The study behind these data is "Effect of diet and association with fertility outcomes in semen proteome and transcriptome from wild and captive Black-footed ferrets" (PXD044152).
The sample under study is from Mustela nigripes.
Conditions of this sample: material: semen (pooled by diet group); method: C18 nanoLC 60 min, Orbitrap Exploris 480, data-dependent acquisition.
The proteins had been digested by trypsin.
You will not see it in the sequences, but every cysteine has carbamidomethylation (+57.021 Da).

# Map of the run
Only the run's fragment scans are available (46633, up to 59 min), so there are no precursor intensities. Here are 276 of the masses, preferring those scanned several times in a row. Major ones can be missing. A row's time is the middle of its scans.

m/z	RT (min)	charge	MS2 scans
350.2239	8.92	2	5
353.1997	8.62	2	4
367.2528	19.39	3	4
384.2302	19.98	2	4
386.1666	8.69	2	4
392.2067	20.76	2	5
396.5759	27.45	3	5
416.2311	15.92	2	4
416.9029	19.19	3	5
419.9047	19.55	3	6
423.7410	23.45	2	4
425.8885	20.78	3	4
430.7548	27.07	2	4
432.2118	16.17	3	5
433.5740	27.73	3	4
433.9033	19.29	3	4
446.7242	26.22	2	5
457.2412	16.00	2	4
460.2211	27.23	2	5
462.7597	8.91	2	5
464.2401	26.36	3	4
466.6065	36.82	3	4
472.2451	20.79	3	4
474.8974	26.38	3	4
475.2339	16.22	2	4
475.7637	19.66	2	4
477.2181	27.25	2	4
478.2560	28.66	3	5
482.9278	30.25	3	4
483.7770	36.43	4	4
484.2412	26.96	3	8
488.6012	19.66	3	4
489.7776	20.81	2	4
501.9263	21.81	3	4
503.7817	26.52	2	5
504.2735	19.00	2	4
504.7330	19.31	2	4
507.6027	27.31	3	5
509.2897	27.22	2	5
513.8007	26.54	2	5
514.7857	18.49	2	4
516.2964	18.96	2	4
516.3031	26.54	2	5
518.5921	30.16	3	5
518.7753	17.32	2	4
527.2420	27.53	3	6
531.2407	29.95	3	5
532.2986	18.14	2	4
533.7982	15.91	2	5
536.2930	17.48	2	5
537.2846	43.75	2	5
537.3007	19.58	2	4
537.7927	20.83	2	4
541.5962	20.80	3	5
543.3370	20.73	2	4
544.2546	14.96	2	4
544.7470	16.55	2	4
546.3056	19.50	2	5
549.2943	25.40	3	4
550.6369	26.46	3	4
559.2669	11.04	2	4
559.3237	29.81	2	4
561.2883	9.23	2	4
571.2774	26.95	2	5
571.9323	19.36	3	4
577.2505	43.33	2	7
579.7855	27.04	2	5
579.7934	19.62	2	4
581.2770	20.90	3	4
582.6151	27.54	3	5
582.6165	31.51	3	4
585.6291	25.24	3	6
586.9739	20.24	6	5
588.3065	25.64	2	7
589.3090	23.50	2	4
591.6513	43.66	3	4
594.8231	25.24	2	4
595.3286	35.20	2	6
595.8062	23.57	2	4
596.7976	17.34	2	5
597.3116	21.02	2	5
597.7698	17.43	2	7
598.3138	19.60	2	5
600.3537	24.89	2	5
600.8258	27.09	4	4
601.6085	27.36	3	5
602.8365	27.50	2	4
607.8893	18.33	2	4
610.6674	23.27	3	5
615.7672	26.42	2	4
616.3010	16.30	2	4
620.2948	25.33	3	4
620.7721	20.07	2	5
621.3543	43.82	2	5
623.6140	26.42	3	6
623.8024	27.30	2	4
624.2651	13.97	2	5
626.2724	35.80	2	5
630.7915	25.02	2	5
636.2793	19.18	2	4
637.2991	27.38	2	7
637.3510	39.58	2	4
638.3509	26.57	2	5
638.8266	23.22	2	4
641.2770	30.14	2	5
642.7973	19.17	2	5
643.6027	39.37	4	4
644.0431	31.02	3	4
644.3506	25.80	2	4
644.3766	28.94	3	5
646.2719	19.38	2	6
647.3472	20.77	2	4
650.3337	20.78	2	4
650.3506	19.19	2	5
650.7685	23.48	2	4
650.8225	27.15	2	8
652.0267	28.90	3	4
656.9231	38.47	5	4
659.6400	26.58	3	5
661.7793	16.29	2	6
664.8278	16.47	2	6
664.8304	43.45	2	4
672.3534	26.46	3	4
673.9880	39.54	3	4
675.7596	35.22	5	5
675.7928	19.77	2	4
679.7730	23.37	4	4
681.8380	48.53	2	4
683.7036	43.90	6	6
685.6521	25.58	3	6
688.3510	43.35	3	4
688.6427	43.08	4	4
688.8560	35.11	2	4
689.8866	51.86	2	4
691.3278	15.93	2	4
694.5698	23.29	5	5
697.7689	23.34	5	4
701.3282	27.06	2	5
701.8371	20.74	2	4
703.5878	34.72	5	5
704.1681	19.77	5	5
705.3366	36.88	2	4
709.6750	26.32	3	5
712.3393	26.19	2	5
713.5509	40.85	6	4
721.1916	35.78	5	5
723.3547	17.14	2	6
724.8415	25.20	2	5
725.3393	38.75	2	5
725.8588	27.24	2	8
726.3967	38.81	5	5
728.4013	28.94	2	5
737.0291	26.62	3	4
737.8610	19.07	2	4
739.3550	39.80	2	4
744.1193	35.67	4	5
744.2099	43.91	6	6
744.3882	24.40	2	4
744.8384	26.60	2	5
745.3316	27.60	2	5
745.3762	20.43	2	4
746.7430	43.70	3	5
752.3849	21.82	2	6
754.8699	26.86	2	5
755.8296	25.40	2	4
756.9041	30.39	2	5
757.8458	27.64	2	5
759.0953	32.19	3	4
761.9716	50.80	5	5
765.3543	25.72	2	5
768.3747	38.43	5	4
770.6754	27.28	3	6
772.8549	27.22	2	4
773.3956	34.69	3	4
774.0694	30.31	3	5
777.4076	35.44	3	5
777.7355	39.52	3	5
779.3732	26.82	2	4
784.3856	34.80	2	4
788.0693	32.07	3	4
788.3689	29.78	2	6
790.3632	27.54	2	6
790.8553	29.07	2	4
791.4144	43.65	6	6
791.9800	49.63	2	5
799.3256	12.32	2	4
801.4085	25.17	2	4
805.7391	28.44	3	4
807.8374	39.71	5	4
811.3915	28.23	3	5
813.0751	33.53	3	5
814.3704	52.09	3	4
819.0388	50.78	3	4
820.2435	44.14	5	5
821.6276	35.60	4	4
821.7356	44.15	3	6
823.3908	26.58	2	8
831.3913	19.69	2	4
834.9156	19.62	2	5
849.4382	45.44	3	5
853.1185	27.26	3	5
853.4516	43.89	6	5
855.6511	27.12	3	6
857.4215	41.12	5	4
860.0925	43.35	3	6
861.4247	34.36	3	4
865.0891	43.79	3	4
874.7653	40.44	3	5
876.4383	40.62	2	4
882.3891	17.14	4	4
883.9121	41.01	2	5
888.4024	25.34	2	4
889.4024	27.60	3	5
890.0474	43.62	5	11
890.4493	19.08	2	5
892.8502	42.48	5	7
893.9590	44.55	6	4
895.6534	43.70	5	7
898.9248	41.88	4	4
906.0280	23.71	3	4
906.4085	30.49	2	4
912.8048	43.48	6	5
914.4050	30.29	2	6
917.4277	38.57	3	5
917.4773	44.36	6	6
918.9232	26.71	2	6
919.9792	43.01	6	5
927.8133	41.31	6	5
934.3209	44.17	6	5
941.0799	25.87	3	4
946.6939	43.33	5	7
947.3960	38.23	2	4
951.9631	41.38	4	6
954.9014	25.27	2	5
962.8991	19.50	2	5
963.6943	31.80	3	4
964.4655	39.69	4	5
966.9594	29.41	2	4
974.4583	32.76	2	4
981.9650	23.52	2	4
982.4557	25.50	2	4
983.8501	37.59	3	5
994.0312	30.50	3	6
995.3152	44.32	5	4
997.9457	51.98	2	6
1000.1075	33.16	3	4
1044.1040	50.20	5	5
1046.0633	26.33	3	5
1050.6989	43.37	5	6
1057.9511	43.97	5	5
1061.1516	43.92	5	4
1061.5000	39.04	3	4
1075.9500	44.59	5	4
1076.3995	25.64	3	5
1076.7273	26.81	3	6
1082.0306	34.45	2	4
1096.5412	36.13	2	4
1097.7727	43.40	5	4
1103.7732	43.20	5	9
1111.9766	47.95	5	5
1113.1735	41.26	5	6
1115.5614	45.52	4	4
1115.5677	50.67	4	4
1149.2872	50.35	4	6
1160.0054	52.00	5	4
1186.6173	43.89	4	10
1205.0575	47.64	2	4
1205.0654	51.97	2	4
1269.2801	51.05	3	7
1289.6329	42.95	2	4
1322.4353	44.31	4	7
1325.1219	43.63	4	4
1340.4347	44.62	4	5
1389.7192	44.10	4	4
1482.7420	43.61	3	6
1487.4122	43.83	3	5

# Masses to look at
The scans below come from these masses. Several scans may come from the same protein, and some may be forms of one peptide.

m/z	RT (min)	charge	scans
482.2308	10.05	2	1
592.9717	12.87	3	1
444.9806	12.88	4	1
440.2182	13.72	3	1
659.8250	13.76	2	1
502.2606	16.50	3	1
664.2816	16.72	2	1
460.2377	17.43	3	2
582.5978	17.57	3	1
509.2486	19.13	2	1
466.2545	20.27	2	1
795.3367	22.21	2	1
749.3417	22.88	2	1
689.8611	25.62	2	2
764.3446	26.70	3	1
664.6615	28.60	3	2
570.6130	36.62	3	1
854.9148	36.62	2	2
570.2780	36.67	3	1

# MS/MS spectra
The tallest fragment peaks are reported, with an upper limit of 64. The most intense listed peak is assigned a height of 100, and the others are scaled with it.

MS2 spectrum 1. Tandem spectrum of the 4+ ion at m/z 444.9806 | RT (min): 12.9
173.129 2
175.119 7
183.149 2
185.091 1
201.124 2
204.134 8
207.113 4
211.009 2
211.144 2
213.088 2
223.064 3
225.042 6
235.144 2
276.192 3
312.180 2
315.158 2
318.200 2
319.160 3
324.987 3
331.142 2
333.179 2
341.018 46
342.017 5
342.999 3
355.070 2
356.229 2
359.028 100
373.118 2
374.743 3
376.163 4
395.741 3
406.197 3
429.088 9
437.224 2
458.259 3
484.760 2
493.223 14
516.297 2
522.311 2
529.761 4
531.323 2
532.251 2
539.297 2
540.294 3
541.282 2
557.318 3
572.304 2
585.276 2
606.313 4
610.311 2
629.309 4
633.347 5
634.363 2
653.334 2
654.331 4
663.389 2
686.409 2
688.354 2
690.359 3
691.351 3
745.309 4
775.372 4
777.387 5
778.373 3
Explained peaks:
- y5, 493.223
- y2, 204.134
- y6, 606.313
- y15^2, 775.372
- b10^2, 529.761
- b15-H2O^2, 778.373
- y3, 319.160
- b6-H2O, 540.294
- y4, 406.197
- b6-NH3, 541.282
- b4, 356.229
- b2-NH3, 211.144
- y11^2, 610.311
- b7, 686.409
Call: KVGAMAKPDCIISSDGK [99%]
From: Fatty acid-binding protein 5 (FABP5, A0A8U0R741, Mustela putorius)

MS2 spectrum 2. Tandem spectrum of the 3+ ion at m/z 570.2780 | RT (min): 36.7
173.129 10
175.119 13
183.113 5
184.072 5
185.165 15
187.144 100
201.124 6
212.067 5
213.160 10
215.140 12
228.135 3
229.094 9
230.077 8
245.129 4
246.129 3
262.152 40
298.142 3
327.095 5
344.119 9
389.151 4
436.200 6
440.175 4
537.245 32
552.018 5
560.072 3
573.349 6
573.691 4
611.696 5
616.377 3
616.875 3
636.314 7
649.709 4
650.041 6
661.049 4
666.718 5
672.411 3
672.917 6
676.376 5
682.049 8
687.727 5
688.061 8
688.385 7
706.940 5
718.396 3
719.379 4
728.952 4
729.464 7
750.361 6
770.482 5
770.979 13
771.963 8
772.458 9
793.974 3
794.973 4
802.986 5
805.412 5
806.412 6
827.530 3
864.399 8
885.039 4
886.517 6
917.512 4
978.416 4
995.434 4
Explained peaks:
- y4, 537.245
- a2, 185.165
- y1, 175.119
- b2, 213.160
- y7, 864.399
- y5, 636.314
- y6, 750.361
- y3, 436.200
- y8, 995.434
- y8-NH3, 978.416
Call: LVVECIMNNVTCTR [99%]
From: Fatty acid-binding protein 5 (FABP5, A0A8U0R741, Mustela putorius)

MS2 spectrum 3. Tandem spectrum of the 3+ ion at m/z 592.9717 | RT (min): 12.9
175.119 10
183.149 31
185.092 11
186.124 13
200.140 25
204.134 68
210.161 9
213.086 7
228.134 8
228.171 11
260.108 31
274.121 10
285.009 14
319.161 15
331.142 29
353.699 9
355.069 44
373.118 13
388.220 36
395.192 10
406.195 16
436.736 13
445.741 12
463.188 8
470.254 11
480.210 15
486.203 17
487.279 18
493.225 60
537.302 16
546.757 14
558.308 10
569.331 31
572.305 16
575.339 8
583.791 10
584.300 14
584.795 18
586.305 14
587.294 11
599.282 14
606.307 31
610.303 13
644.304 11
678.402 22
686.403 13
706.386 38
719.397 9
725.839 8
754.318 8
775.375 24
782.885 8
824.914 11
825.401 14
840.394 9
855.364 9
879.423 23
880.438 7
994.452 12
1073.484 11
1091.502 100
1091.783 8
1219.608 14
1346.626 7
The same neutral mass as scan 1, in a different charge state and at about the same time. The peaks in common include that scan's b7, y2, y3, y4, y5, y6, y11^2 and y15^2.
Explained peaks:
- y10, 1091.502
- y2, 204.134
- y5, 493.225
- int(GAM), 260.108
- y6, 606.307
- int(GAMA), 331.142
- int(AK), 200.140
- y15^2, 775.375
- y8, 879.423
- b5, 487.279
- int(PDCI), 486.203
- y4, 406.195
- y3, 319.161
- b11^2, 586.305
- y11, 1219.608
- int(PDCII), 599.282
- int(PDC), 373.118
- y11^2, 610.303
- y2-H2O, 186.124
- b7, 686.403
- y9, 994.452
- y16^2, 824.914
- prec-NH3^3, 587.294
- int(PD-CO), 185.092
- y10-H2O, 1073.484
- b2, 228.171
- int(CI), 274.121
- b6, 558.308
- y7, 719.397
- b2-H2O, 210.161
- int(VGA), 228.134
- int(PD), 213.086
Call: KVGAMAKPDCIISSDGK [99%]
From: Fatty acid-binding protein 5 (FABP5, A0A8U0R741, Mustela putorius)

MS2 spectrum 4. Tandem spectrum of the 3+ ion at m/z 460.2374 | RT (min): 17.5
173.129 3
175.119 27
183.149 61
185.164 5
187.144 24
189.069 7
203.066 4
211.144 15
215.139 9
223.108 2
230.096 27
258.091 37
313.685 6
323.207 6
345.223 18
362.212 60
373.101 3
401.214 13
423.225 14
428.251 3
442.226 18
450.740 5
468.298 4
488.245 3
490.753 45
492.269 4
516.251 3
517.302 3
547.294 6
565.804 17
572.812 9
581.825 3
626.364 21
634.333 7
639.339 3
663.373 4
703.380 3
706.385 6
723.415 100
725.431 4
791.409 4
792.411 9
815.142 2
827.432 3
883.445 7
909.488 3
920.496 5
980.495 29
Explained peaks:
- y6, 723.415
- int(PL-CO), 183.149
- y6^2, 362.212
- y8^2, 490.753
- int(PC), 258.091
- y8, 980.495
- y1, 175.119
- int(PC-CO), 230.096
- y5, 626.364
- y7^2, 442.226
- int(PL), 211.144
- y3, 401.214
- b2, 189.069
- y7, 883.445
- y5^2, 313.685
- int(PPK), 323.207
- y6-NH3, 706.385
- y9^2, 547.294
Call: GMPLPCPPKPER [99%]
From: Spermatid-specific manchette-related protein 1 isoform X1 (CUNH9orf24, A0A8U0SJJ3, Mustela putorius)

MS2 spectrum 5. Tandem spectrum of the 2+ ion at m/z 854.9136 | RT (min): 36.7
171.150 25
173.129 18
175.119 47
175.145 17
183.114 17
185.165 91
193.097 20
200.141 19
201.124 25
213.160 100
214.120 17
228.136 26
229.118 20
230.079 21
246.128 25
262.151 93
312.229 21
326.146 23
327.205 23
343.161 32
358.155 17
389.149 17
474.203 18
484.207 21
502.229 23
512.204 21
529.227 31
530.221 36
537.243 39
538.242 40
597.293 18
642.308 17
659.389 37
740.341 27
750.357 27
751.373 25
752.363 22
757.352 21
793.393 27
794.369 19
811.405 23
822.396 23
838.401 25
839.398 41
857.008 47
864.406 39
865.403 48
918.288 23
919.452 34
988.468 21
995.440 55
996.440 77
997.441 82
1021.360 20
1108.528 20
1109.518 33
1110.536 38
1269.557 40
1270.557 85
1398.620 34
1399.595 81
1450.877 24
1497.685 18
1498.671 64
The same neutral mass as scan 2, at another charge and at about the same time. Recurring here: that scan's b2, y1, y4, y6, y7 and y8.
Explained peaks:
- b2, 213.160
- a2, 185.165
- y8, 995.440
- y1, 175.119
- y4, 537.243
- y7, 864.406
- y6, 750.357
- b3, 312.229
- y9, 1108.528
- int(VEC), 389.149
Call: LVVECIMNNVTCTR [99%]
From: Fatty acid-binding protein 5 (FABP5, A0A8U0R741, Mustela putorius)

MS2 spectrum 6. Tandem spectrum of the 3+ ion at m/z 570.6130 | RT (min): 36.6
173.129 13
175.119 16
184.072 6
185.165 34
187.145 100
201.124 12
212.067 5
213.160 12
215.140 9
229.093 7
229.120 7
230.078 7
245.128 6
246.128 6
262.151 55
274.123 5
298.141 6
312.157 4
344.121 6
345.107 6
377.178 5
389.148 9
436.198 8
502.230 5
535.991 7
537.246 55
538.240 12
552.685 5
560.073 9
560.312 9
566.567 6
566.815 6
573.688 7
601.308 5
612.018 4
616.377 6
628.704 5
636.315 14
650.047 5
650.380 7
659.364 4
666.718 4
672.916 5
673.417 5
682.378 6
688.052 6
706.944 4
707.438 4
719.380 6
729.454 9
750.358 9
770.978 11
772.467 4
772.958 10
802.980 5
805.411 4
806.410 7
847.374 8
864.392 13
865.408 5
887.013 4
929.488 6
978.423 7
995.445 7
Explained peaks:
- y4, 537.246
- a2, 185.165
- y1, 175.119
- y5, 636.315
- b2, 213.160
- int(VEC), 389.148
- y6, 750.358
- y3, 436.198
- y7-NH3, 847.374
- y8-NH3, 978.423
- y8, 995.445
- b5, 601.308
- int(VECI), 502.230
Call: LVVECIMNNVTCTR selected as M+1 [99%]
From: Fatty acid-binding protein 5 (FABP5, A0A8U0R741, Mustela putorius)

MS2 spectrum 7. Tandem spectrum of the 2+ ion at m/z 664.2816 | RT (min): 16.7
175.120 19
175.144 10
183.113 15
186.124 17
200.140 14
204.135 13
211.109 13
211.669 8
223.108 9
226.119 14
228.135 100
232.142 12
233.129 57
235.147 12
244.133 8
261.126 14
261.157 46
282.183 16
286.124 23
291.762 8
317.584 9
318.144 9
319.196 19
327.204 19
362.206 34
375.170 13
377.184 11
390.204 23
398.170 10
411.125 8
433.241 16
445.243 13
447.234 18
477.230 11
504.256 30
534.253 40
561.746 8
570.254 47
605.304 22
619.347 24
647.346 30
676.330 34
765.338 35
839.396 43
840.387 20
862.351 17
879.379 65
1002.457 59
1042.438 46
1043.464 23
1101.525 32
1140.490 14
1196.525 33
Explained peaks:
- y7, 879.379
- y9^2, 570.254
- y2, 261.157
- y8, 1042.438
- y6, 765.338
- y10, 1196.525
- y4, 504.256
- b3, 286.124
- y5, 605.304
- y3, 447.234
- y7-NH3, 862.351
- int(PYN), 375.170
- int(GPY), 318.144
- y9-NH3^2, 561.746
- y2-NH3, 244.133
Call: MGPYNCTGWNK [99%]
From: Spermatid-specific manchette-related protein 1 isoform X1 (CUNH9orf24, A0A8U0SJJ3, Mustela putorius)
Further peaks fit a co-eluting peptide: INVYYNEATGGK, charge 2, m/z 664.83; its peaks: y2 204.135, b2 228.135, b3 327.204, y4 362.206, y5 433.241, y7 676.330, y8 839.396, y9 1002.457, y10 1101.525

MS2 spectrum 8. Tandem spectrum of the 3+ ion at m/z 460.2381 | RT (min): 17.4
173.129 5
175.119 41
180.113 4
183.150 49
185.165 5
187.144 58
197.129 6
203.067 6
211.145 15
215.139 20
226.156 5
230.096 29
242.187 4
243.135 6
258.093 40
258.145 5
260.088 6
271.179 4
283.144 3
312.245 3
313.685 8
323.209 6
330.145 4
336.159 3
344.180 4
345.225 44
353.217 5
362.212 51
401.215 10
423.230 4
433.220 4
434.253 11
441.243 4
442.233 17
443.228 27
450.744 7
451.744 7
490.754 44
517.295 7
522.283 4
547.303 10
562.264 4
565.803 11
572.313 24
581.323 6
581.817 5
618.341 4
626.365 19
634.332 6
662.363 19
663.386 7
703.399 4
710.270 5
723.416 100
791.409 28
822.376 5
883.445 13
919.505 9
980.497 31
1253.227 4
The same precursor as scan 4 and at about the same time. Recurring here: that scan's y3, y5, y5^2, y6, y6^2, y7, y8 and y8^2.
Explained peaks:
- y6, 723.416
- y6^2, 362.212
- y8^2, 490.754
- y1, 175.119
- y8, 980.497
- y5, 626.365
- y7, 883.445
- y3, 401.215
- y5^2, 313.685
- int(PPK), 323.209
- y7-H2O^2, 433.220
Call: GMPLPCPPKPER [99%]
From: Spermatid-specific manchette-related protein 1 isoform X1 (CUNH9orf24, A0A8U0SJJ3, Mustela putorius)

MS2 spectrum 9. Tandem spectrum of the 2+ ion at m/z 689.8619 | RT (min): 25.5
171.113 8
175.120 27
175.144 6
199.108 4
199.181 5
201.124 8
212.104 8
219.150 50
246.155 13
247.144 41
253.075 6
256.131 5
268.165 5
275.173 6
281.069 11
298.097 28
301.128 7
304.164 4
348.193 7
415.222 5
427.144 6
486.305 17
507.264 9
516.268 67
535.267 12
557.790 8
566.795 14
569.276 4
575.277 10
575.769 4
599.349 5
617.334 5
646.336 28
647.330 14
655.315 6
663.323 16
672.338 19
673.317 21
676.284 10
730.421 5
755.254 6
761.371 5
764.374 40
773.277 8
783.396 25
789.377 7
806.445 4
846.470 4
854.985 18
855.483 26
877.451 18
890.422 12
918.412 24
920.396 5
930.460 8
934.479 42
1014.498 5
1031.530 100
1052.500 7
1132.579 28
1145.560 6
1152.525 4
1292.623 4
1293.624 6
Explained peaks:
- y9, 1031.530
- y9^2, 516.268
- a2, 219.150
- y8, 934.479
- b2, 247.144
- y6, 764.374
- y10, 1132.579
- y1, 175.120
- y7, 877.451
- y5, 663.323
- y10^2, 566.795
- y4, 535.267
- y9-H2O^2, 507.264
- y10-H2O^2, 557.790
- int(VT), 201.124
- int(GL), 171.113
- b3, 348.193
- int(TPG), 256.131
- y9-NH3, 1014.498
- int(PGL), 268.165
- int(TP), 199.108
Call: FVTPGLTQTMQR [99%]
From: Spermatid-specific manchette-related protein 1 isoform X1 (CUNH9orf24, A0A8U0SJJ3, Mustela putorius)
Further peaks fit a co-eluting peptide: CHECSVFNTFHCPTLR, charge 3, m/z 688.96; its peaks: b2 298.097, y4 486.305, y5 646.336, y6 783.396, y7 930.460, y9 1145.560, y10 1292.623

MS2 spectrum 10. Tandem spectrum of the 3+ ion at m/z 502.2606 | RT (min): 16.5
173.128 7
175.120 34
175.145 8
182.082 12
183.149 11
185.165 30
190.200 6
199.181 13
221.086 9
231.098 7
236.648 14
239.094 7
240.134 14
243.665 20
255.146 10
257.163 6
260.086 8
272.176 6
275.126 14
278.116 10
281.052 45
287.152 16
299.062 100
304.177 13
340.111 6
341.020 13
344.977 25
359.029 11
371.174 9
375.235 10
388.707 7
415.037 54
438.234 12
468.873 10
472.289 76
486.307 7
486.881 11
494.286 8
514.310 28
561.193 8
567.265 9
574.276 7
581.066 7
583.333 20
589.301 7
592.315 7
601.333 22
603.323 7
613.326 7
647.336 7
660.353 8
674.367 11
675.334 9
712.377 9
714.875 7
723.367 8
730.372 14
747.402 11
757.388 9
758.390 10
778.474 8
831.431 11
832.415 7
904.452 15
Explained peaks:
- y4, 472.289
- y1, 175.120
- b4, 514.310
- y5, 601.333
- b2-NH3, 287.152
- b7, 904.452
- y6, 730.372
- y4^2, 236.648
- b2, 304.177
- y7, 831.431
- y3, 375.235
- b6-H2O, 757.388
- int(PLC), 371.174
- y2-NH3, 257.163
Call: FRPLCTEEPTVR [90%]
From: Spermatid-specific manchette-related protein 1 isoform X1 (CUNH9orf24, A0A8U0SJJ3, Mustela putorius)

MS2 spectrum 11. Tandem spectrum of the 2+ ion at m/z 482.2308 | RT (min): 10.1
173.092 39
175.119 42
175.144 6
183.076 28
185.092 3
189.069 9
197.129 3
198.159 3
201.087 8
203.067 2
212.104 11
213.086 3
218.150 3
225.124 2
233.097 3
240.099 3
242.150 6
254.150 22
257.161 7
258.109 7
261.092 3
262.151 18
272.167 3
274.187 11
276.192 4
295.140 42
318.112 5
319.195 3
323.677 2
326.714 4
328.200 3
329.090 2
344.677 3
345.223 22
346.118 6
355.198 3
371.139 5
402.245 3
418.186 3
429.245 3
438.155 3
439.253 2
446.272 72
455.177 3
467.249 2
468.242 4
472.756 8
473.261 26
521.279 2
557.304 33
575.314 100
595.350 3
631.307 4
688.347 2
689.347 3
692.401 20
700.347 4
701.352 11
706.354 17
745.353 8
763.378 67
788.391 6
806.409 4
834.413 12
Explained peaks:
- y5, 575.314
- y4, 446.272
- y7, 763.378
- y1, 175.119
- a2, 173.092
- y5-H2O, 557.304
- b2-H2O, 183.076
- y3, 345.223
- y6, 706.354
- y8, 834.413
- y2, 274.187
- int(GM), 189.069
- b2, 201.087
- y2-NH3, 257.161
- b3, 258.109
- int(GME), 318.112
- b4-H2O, 371.139
- y6-H2O^2, 344.677
- y4-NH3, 429.245
- b3-H2O, 240.099
- int(ME), 261.092
- int(ME-CO), 233.097
- y3-NH3, 328.200
- y6-H2O, 688.347
Call: EAGMETAVR [99%]
From: Spermatid-specific manchette-related protein 1 isoform X1 (CUNH9orf24, A0A8U0SJJ3, Mustela putorius)

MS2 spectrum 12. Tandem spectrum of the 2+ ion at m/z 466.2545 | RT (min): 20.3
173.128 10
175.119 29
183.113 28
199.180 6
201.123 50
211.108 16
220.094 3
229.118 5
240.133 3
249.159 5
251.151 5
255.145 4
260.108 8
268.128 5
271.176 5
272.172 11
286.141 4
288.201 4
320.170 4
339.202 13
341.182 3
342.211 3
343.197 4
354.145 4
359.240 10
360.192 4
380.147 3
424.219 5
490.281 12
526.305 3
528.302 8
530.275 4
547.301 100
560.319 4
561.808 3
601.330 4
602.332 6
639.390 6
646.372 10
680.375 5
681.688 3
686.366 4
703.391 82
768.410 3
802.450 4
Explained peaks:
- y5, 547.301
- y7, 703.391
- a2, 201.123
- y1, 175.119
- b2-H2O, 211.108
- y4, 490.281
- y6, 646.372
- y3, 359.240
- int(GMA), 260.108
- y2-NH3, 271.176
- b3-H2O, 268.128
- b5-H2O, 424.219
- b2, 229.118
- b3, 286.141
- y5-NH3, 530.275
- y7-NH3, 686.366
- y8, 802.450
- y2, 288.201
- y3-NH3, 342.211
Call: EVGVGMALR [99%]
From: Fatty acid-binding protein 5 (FABP5, A0A8U0R741, Mustela putorius)

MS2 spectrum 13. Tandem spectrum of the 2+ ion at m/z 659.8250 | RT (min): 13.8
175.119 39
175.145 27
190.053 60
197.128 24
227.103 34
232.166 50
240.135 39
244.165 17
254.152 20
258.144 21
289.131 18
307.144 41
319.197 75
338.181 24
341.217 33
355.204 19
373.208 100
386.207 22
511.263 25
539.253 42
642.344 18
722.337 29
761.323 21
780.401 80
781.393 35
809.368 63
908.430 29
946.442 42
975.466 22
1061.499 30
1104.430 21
Explained peaks:
- y3, 373.208
- y6, 780.401
- b6, 539.253
- b9, 946.442
- b3-H2O, 240.135
- y9, 1061.499
- a6, 511.263
- b3, 258.144
- y3-H2O, 355.204
Call: GSISGHPYFPEK [90%]
From: Spermatid-specific manchette-related protein 1 isoform X1 (CUNH9orf24, A0A8U0SJJ3, Mustela putorius)

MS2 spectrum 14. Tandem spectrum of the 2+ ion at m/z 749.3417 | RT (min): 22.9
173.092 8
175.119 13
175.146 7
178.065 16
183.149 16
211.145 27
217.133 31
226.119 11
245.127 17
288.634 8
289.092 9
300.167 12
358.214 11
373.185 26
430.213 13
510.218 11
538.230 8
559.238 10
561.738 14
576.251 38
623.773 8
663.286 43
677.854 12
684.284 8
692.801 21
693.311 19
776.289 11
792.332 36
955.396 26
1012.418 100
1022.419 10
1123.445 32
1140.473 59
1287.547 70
Explained peaks:
- y9, 1012.418
- y11, 1287.547
- y10, 1140.473
- y6, 663.286
- y5, 576.251
- y7, 792.332
- y10-NH3, 1123.445
- int(PF-CO), 217.133
- b2, 211.145
- int(PFQ), 373.185
- y8, 955.396
- y12^2, 692.801
- int(PF), 245.127
- a2, 183.149
- y10-H2O^2, 561.738
- y1, 175.119
- int(PFQG), 430.213
- b3, 358.214
- y5-NH3, 559.238
- y12-NH3^2, 684.284
Call: LPFQGYESPCSGR [99%]
From: Spermatid-specific manchette-related protein 1 isoform X1 (CUNH9orf24, A0A8U0SJJ3, Mustela putorius)

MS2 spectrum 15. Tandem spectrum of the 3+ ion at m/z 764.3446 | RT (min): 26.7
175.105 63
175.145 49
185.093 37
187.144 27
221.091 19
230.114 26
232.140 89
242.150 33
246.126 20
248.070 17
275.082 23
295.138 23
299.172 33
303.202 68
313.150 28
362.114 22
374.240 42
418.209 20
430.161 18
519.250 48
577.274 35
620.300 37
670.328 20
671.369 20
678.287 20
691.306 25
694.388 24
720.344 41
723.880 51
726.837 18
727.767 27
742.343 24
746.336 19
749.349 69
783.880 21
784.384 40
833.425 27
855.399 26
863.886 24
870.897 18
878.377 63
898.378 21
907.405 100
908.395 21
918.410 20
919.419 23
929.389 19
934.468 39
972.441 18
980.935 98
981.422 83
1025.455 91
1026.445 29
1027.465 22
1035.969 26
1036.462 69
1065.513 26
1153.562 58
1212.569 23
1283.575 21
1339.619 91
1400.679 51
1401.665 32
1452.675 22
Explained peaks:
- y16^2, 907.405
- y17^2, 980.935
- y12, 1339.619
- y9, 1025.455
- y2, 232.140
- y7, 749.349
- y18-NH3^2, 1036.462
- y8, 878.377
- a2, 175.105
- y10, 1153.562
- y5, 519.250
- y14^2 M+1, 784.384
- b2-H2O, 185.093
- y6, 620.300
- y10^2, 577.274
- b3-H2O, 313.150
- int(TQ), 230.114
- y18-H2O^2, 1035.969
- y15^2, 863.886
- int(CN), 275.082
- int(SCN), 362.114
- y13, 1452.675
- y14^2, 783.880
- y4, 418.209
- y17-NH3^2, 972.441
- int(SC), 248.070
Call: TTQFSCNLGEKFEETTADGR [99%]
From: Fatty acid-binding protein 5 (FABP5, A0A8U0R741, Mustela putorius)

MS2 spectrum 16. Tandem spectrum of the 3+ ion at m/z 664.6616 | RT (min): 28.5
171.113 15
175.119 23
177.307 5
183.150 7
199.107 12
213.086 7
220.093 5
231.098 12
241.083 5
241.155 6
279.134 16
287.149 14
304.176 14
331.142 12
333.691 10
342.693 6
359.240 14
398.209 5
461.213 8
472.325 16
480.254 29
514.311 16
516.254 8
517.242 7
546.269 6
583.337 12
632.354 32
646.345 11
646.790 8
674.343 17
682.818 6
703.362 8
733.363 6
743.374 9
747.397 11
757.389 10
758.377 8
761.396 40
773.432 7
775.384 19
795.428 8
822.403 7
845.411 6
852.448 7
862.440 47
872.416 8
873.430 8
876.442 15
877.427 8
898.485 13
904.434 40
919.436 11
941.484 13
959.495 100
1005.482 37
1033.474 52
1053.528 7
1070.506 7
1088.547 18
Explained peaks:
- y8, 959.495
- b8, 1033.474
- y7, 862.440
- y6, 761.396
- b7, 904.434
- a8, 1005.482
- y5, 632.354
- y8^2, 480.254
- y1, 175.119
- b6, 775.384
- y9, 1088.547
- b5, 674.343
- y4, 472.325
- b4, 514.311
- a7, 876.442
- int(PT-CO), 171.113
- b2, 304.176
- y3, 359.240
- b2-NH3, 287.149
- y8-H2O, 941.484
- int(PT), 199.107
- int(TE), 231.098
- a6, 747.397
- a5, 646.345
- b6-H2O, 757.389
- int(TE-H2O), 213.086
- b8^2, 517.242
- y7-NH3, 845.411
Call: FRPLCTEEPTECIALR [99%]
From: a variant or close relative of Spermatid-specific manchette-related protein 1 isoform X1 (CUNH9orf24, A0A8U0SJJ3, Mustela putorius)

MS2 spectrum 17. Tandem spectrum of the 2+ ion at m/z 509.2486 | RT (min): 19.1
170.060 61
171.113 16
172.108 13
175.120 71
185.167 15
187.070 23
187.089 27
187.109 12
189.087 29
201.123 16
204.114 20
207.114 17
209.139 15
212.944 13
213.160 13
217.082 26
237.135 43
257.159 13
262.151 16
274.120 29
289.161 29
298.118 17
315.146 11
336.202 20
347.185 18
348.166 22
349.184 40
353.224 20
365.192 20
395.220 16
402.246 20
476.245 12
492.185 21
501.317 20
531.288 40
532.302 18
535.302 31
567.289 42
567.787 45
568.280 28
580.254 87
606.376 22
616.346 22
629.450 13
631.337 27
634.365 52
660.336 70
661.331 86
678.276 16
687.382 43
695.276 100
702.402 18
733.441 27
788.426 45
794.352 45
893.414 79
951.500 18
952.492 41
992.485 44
Explained peaks: no ion series assigned
Call: not identified
Part of the spectrum fits: GLQVHVVVDACSSR, charge 3, m/z 509.60; its peaks: b2 171.113, y1 175.120, y2 262.151, y3 349.184, b5 535.302, y5 580.254, b6 634.365, y6 695.276, y8 893.414, y9 992.485

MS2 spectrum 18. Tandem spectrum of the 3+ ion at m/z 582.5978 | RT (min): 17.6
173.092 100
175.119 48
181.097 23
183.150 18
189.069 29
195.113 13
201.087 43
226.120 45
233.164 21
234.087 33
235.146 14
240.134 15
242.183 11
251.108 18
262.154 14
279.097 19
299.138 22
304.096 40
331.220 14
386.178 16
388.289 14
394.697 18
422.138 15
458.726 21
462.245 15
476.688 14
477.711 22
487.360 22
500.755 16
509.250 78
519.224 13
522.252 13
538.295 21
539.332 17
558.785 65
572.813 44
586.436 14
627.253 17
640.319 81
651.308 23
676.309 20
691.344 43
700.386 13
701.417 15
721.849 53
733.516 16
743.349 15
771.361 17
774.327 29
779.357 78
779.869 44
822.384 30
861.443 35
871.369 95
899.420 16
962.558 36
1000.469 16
Explained peaks:
- y11^2, 640.319
- y13^2, 779.357
- y9^2, 509.250
- y10^2, 558.785
- y12^2, 721.849
- y1, 175.119
- int(GAP), 226.120
- b3, 304.096
- b2, 189.069
- y8^2, 458.726
- y6^2, 394.697
- y6-NH3, 771.361
- y6-NH3^2, 386.178
- y9-NH3, 1000.469
- y8-NH3, 899.420
- y2, 331.220
Call: GMDYYVTGAPCAERR [99%]
From: Spermatid-specific manchette-related protein 1 isoform X1 (CUNH9orf24, A0A8U0SJJ3, Mustela putorius)

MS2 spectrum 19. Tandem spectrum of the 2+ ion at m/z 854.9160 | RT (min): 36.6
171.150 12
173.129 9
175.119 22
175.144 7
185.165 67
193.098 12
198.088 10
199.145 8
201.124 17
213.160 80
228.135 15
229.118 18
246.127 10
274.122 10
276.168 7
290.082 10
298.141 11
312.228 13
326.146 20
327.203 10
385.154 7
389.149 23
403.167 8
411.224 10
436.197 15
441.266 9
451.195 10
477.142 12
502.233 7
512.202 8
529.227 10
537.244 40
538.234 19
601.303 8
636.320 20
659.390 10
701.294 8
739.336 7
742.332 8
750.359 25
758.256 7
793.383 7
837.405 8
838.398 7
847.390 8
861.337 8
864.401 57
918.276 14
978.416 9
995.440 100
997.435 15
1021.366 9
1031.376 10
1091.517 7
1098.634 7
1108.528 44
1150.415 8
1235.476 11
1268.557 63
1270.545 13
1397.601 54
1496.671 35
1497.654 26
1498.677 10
The same precursor as scan 5 and at about the same time. Shared peaks include scan 5's b2, b3, y1, y4, y6, y7, y8 and y9.
Explained peaks:
- y8, 995.440
- b2, 213.160
- a2, 185.165
- y10, 1268.557
- y7, 864.401
- y11, 1397.601
- y9, 1108.528
- y4, 537.244
- y12, 1496.671
- y6, 750.359
- int(VEC), 389.149
- y1, 175.119
- y5, 636.320
- int(VE), 229.118
- int(VT), 201.124
- y3, 436.197
- b3, 312.228
- int(VV-CO), 171.150
- int(CI-CO), 246.127
- int(CI), 274.122
- int(EC), 290.082
- b4, 441.266
- y8-NH3, 978.416
- int(VT-CO), 173.129
- int(VV), 199.145
- b5, 601.303
- int(ECI), 403.167
- int(VECI), 502.233
- int(ECI-H2O), 385.154
- y2, 276.168
Call: LVVECIMNNVTCTR [99%]
From: Fatty acid-binding protein 5 (FABP5, A0A8U0R741, Mustela putorius)

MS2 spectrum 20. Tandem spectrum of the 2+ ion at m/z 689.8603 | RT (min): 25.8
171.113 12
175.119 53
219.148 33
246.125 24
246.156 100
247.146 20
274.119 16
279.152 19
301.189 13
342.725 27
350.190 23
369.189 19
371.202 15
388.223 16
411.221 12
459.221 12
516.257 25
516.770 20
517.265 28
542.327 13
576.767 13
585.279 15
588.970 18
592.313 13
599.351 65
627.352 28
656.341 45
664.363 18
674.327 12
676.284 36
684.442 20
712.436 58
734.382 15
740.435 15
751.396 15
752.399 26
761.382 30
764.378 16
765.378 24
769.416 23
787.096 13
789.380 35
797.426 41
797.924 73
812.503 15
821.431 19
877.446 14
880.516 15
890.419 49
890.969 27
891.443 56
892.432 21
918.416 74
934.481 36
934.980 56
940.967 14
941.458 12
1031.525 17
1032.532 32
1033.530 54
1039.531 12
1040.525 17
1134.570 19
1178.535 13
The same precursor as scan 9 and at about the same time. The peaks in common include scan 9's b2, y1, y6, y7, y8 and y9.
Explained peaks:
- y1, 175.119
- y8, 934.481
- a2, 219.148
- y4-H2O, 517.265
- b2, 247.146
- y9, 1031.525
- y6, 764.378
- y7, 877.446
- y8-NH3^2, 459.221
Call: FVTPGLTQTMQR [90%]
From: Spermatid-specific manchette-related protein 1 isoform X1 (CUNH9orf24, A0A8U0SJJ3, Mustela putorius)

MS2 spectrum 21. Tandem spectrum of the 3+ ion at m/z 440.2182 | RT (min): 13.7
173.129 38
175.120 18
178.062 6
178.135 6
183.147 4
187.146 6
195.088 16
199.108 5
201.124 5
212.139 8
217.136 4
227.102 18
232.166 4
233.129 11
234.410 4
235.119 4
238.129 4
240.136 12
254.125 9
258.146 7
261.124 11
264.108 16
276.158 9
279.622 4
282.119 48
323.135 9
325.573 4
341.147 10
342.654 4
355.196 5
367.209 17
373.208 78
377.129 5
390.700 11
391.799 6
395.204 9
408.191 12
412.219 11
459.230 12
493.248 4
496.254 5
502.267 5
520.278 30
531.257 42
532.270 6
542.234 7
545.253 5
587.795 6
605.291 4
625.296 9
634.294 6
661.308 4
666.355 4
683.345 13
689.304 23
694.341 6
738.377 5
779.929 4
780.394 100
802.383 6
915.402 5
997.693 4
The same neutral mass as scan 13, in a different charge state and at about the same time. Shared peaks include scan 13's b3, y3 and y6.
Explained peaks:
- y6, 780.394
- y3, 373.208
- int(SGH), 282.119
- y9^2, 531.257
- int(SI-CO), 173.129
- y4, 520.278
- int(PE), 227.102
- int(GH), 195.088
- int(SGH-H2O), 264.108
- y5, 683.345
- int(PYF), 408.191
- b3-H2O, 240.136
- y7^2, 459.230
- int(PY), 261.124
- int(PY-CO), 233.129
- y6^2, 390.700
- int(ISGH), 395.204
- y2, 276.158
- b3, 258.146
- y10^2, 587.795
- int(HPYF), 545.253
- int(PE-CO), 199.108
- int(SI), 201.124
- y4-H2O, 502.267
- y3-H2O, 355.196
- int(HP), 235.119
Call: GSISGHPYFPEK [99%]
From: Spermatid-specific manchette-related protein 1 isoform X1 (CUNH9orf24, A0A8U0SJJ3, Mustela putorius)

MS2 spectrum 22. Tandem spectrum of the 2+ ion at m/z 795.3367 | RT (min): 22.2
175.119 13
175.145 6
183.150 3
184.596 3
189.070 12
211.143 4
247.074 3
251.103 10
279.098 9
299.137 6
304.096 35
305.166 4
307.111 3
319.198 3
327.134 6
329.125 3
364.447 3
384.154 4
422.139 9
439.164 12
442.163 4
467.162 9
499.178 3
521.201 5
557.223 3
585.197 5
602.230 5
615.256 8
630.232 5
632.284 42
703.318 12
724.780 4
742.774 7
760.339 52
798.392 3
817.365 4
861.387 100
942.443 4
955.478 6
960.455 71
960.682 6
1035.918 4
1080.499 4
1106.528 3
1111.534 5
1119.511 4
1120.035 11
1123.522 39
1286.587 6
Against scan 18, this peptide measures about 156.11 Da lighter. The peaks in common include scan 18's b2, b3 and y1.
Explained peaks:
- y8, 861.387
- y9, 960.455
- y7, 760.339
- y5, 632.284
- y10, 1123.522
- b3, 304.096
- y1, 175.119
- b2, 189.070
- y6, 703.318
- a4, 439.164
- int(DY-CO), 251.103
- int(DY), 279.098
- b4, 467.162
- y5-NH3, 615.256
- int(YY), 327.134
- y11, 1286.587
- int(YY-CO), 299.137
- b5, 630.232
- a5, 602.230
- y9-H2O, 942.443
- int(DYY), 442.163
- int(MD), 247.074
Call: GMDYYVTGAPCAER [99%]
From: Spermatid-specific manchette-related protein 1 isoform X1 (CUNH9orf24, A0A8U0SJJ3, Mustela putorius)

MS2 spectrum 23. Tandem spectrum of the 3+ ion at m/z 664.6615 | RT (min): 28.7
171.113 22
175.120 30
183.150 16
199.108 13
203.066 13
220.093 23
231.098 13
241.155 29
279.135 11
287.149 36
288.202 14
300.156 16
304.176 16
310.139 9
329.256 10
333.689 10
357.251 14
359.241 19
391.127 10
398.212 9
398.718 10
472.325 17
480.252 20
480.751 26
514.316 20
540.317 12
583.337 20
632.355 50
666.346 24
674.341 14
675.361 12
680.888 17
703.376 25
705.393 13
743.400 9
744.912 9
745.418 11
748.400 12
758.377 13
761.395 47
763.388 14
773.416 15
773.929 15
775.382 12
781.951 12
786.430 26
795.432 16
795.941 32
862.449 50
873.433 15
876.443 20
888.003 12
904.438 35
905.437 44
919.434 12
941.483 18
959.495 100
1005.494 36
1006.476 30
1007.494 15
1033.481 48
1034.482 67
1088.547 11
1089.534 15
Same precursor as scan 16 and at about the same time. Recurring here: scan 16's y3, y4, y5, y6, y7, y8, y8^2 and y9.
Explained peaks:
- y8, 959.495
- y7, 862.449
- y5, 632.355
- b8, 1033.481
- y6, 761.395
- b2-NH3, 287.149
- b7, 904.438
- y1, 175.120
- int(PT-CO), 171.113
- y8^2, 480.252
- a7, 876.443
- b4, 514.316
- y3, 359.241
- y8-H2O, 941.483
- y4, 472.325
- b2, 304.176
- y2, 288.202
- b5, 674.341
- int(TE), 231.098
- b6-NH3, 758.377
- int(PT), 199.108
- b6, 775.382
- y9, 1088.547
- int(CTE), 391.127
- y6-H2O, 743.400
Call: FRPLCTEEPTECIALR [99%]
From: a variant or close relative of Spermatid-specific manchette-related protein 1 isoform X1 (CUNH9orf24, A0A8U0SJJ3, Mustela putorius)

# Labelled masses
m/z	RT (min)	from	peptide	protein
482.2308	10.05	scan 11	EAGMETAVR	CUNH9orf24
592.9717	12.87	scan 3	KVGAMAKPDCIISSDGK	FABP5
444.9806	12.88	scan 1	KVGAMAKPDCIISSDGK	FABP5
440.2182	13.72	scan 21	GSISGHPYFPEK	CUNH9orf24
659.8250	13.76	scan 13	GSISGHPYFPEK	CUNH9orf24
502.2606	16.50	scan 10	FRPLCTEEPTVR	CUNH9orf24
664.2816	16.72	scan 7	MGPYNCTGWNK	CUNH9orf24
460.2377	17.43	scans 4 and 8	GMPLPCPPKPER	CUNH9orf24
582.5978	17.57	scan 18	GMDYYVTGAPCAERR	CUNH9orf24
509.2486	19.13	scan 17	unlabelled	-
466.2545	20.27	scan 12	EVGVGMALR	FABP5
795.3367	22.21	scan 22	GMDYYVTGAPCAER	CUNH9orf24
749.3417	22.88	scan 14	LPFQGYESPCSGR	CUNH9orf24
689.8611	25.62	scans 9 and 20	FVTPGLTQTMQR	CUNH9orf24
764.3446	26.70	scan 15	TTQFSCNLGEKFEETTADGR	FABP5
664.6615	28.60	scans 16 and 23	FRPLCTEEPTECIALR	a variant or close relative of CUNH9orf24
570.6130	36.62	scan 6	LVVECIMNNVTCTR selected as M+1	FABP5
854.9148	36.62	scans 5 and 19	LVVECIMNNVTCTR	FABP5
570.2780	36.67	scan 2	LVVECIMNNVTCTR	FABP5

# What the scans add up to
- Scans 1, 2, 3, 5, 6, 12, 15 and 19: 4 peptides of Fatty acid-binding protein 5 (FABP5, A0A8U0R741, Mustela putorius). These scans cover residues 25-50, 62-81 and 116-129 of its 135 residues.
- Scans 4, 7, 8, 9, 10, 11, 13, 14, 16, 18, 20, 21, 22 and 23: 10 peptides of Spermatid-specific manchette-related protein 1 isoform X1 (CUNH9orf24, A0A8U0SJJ3, Mustela putorius) or of its close relatives.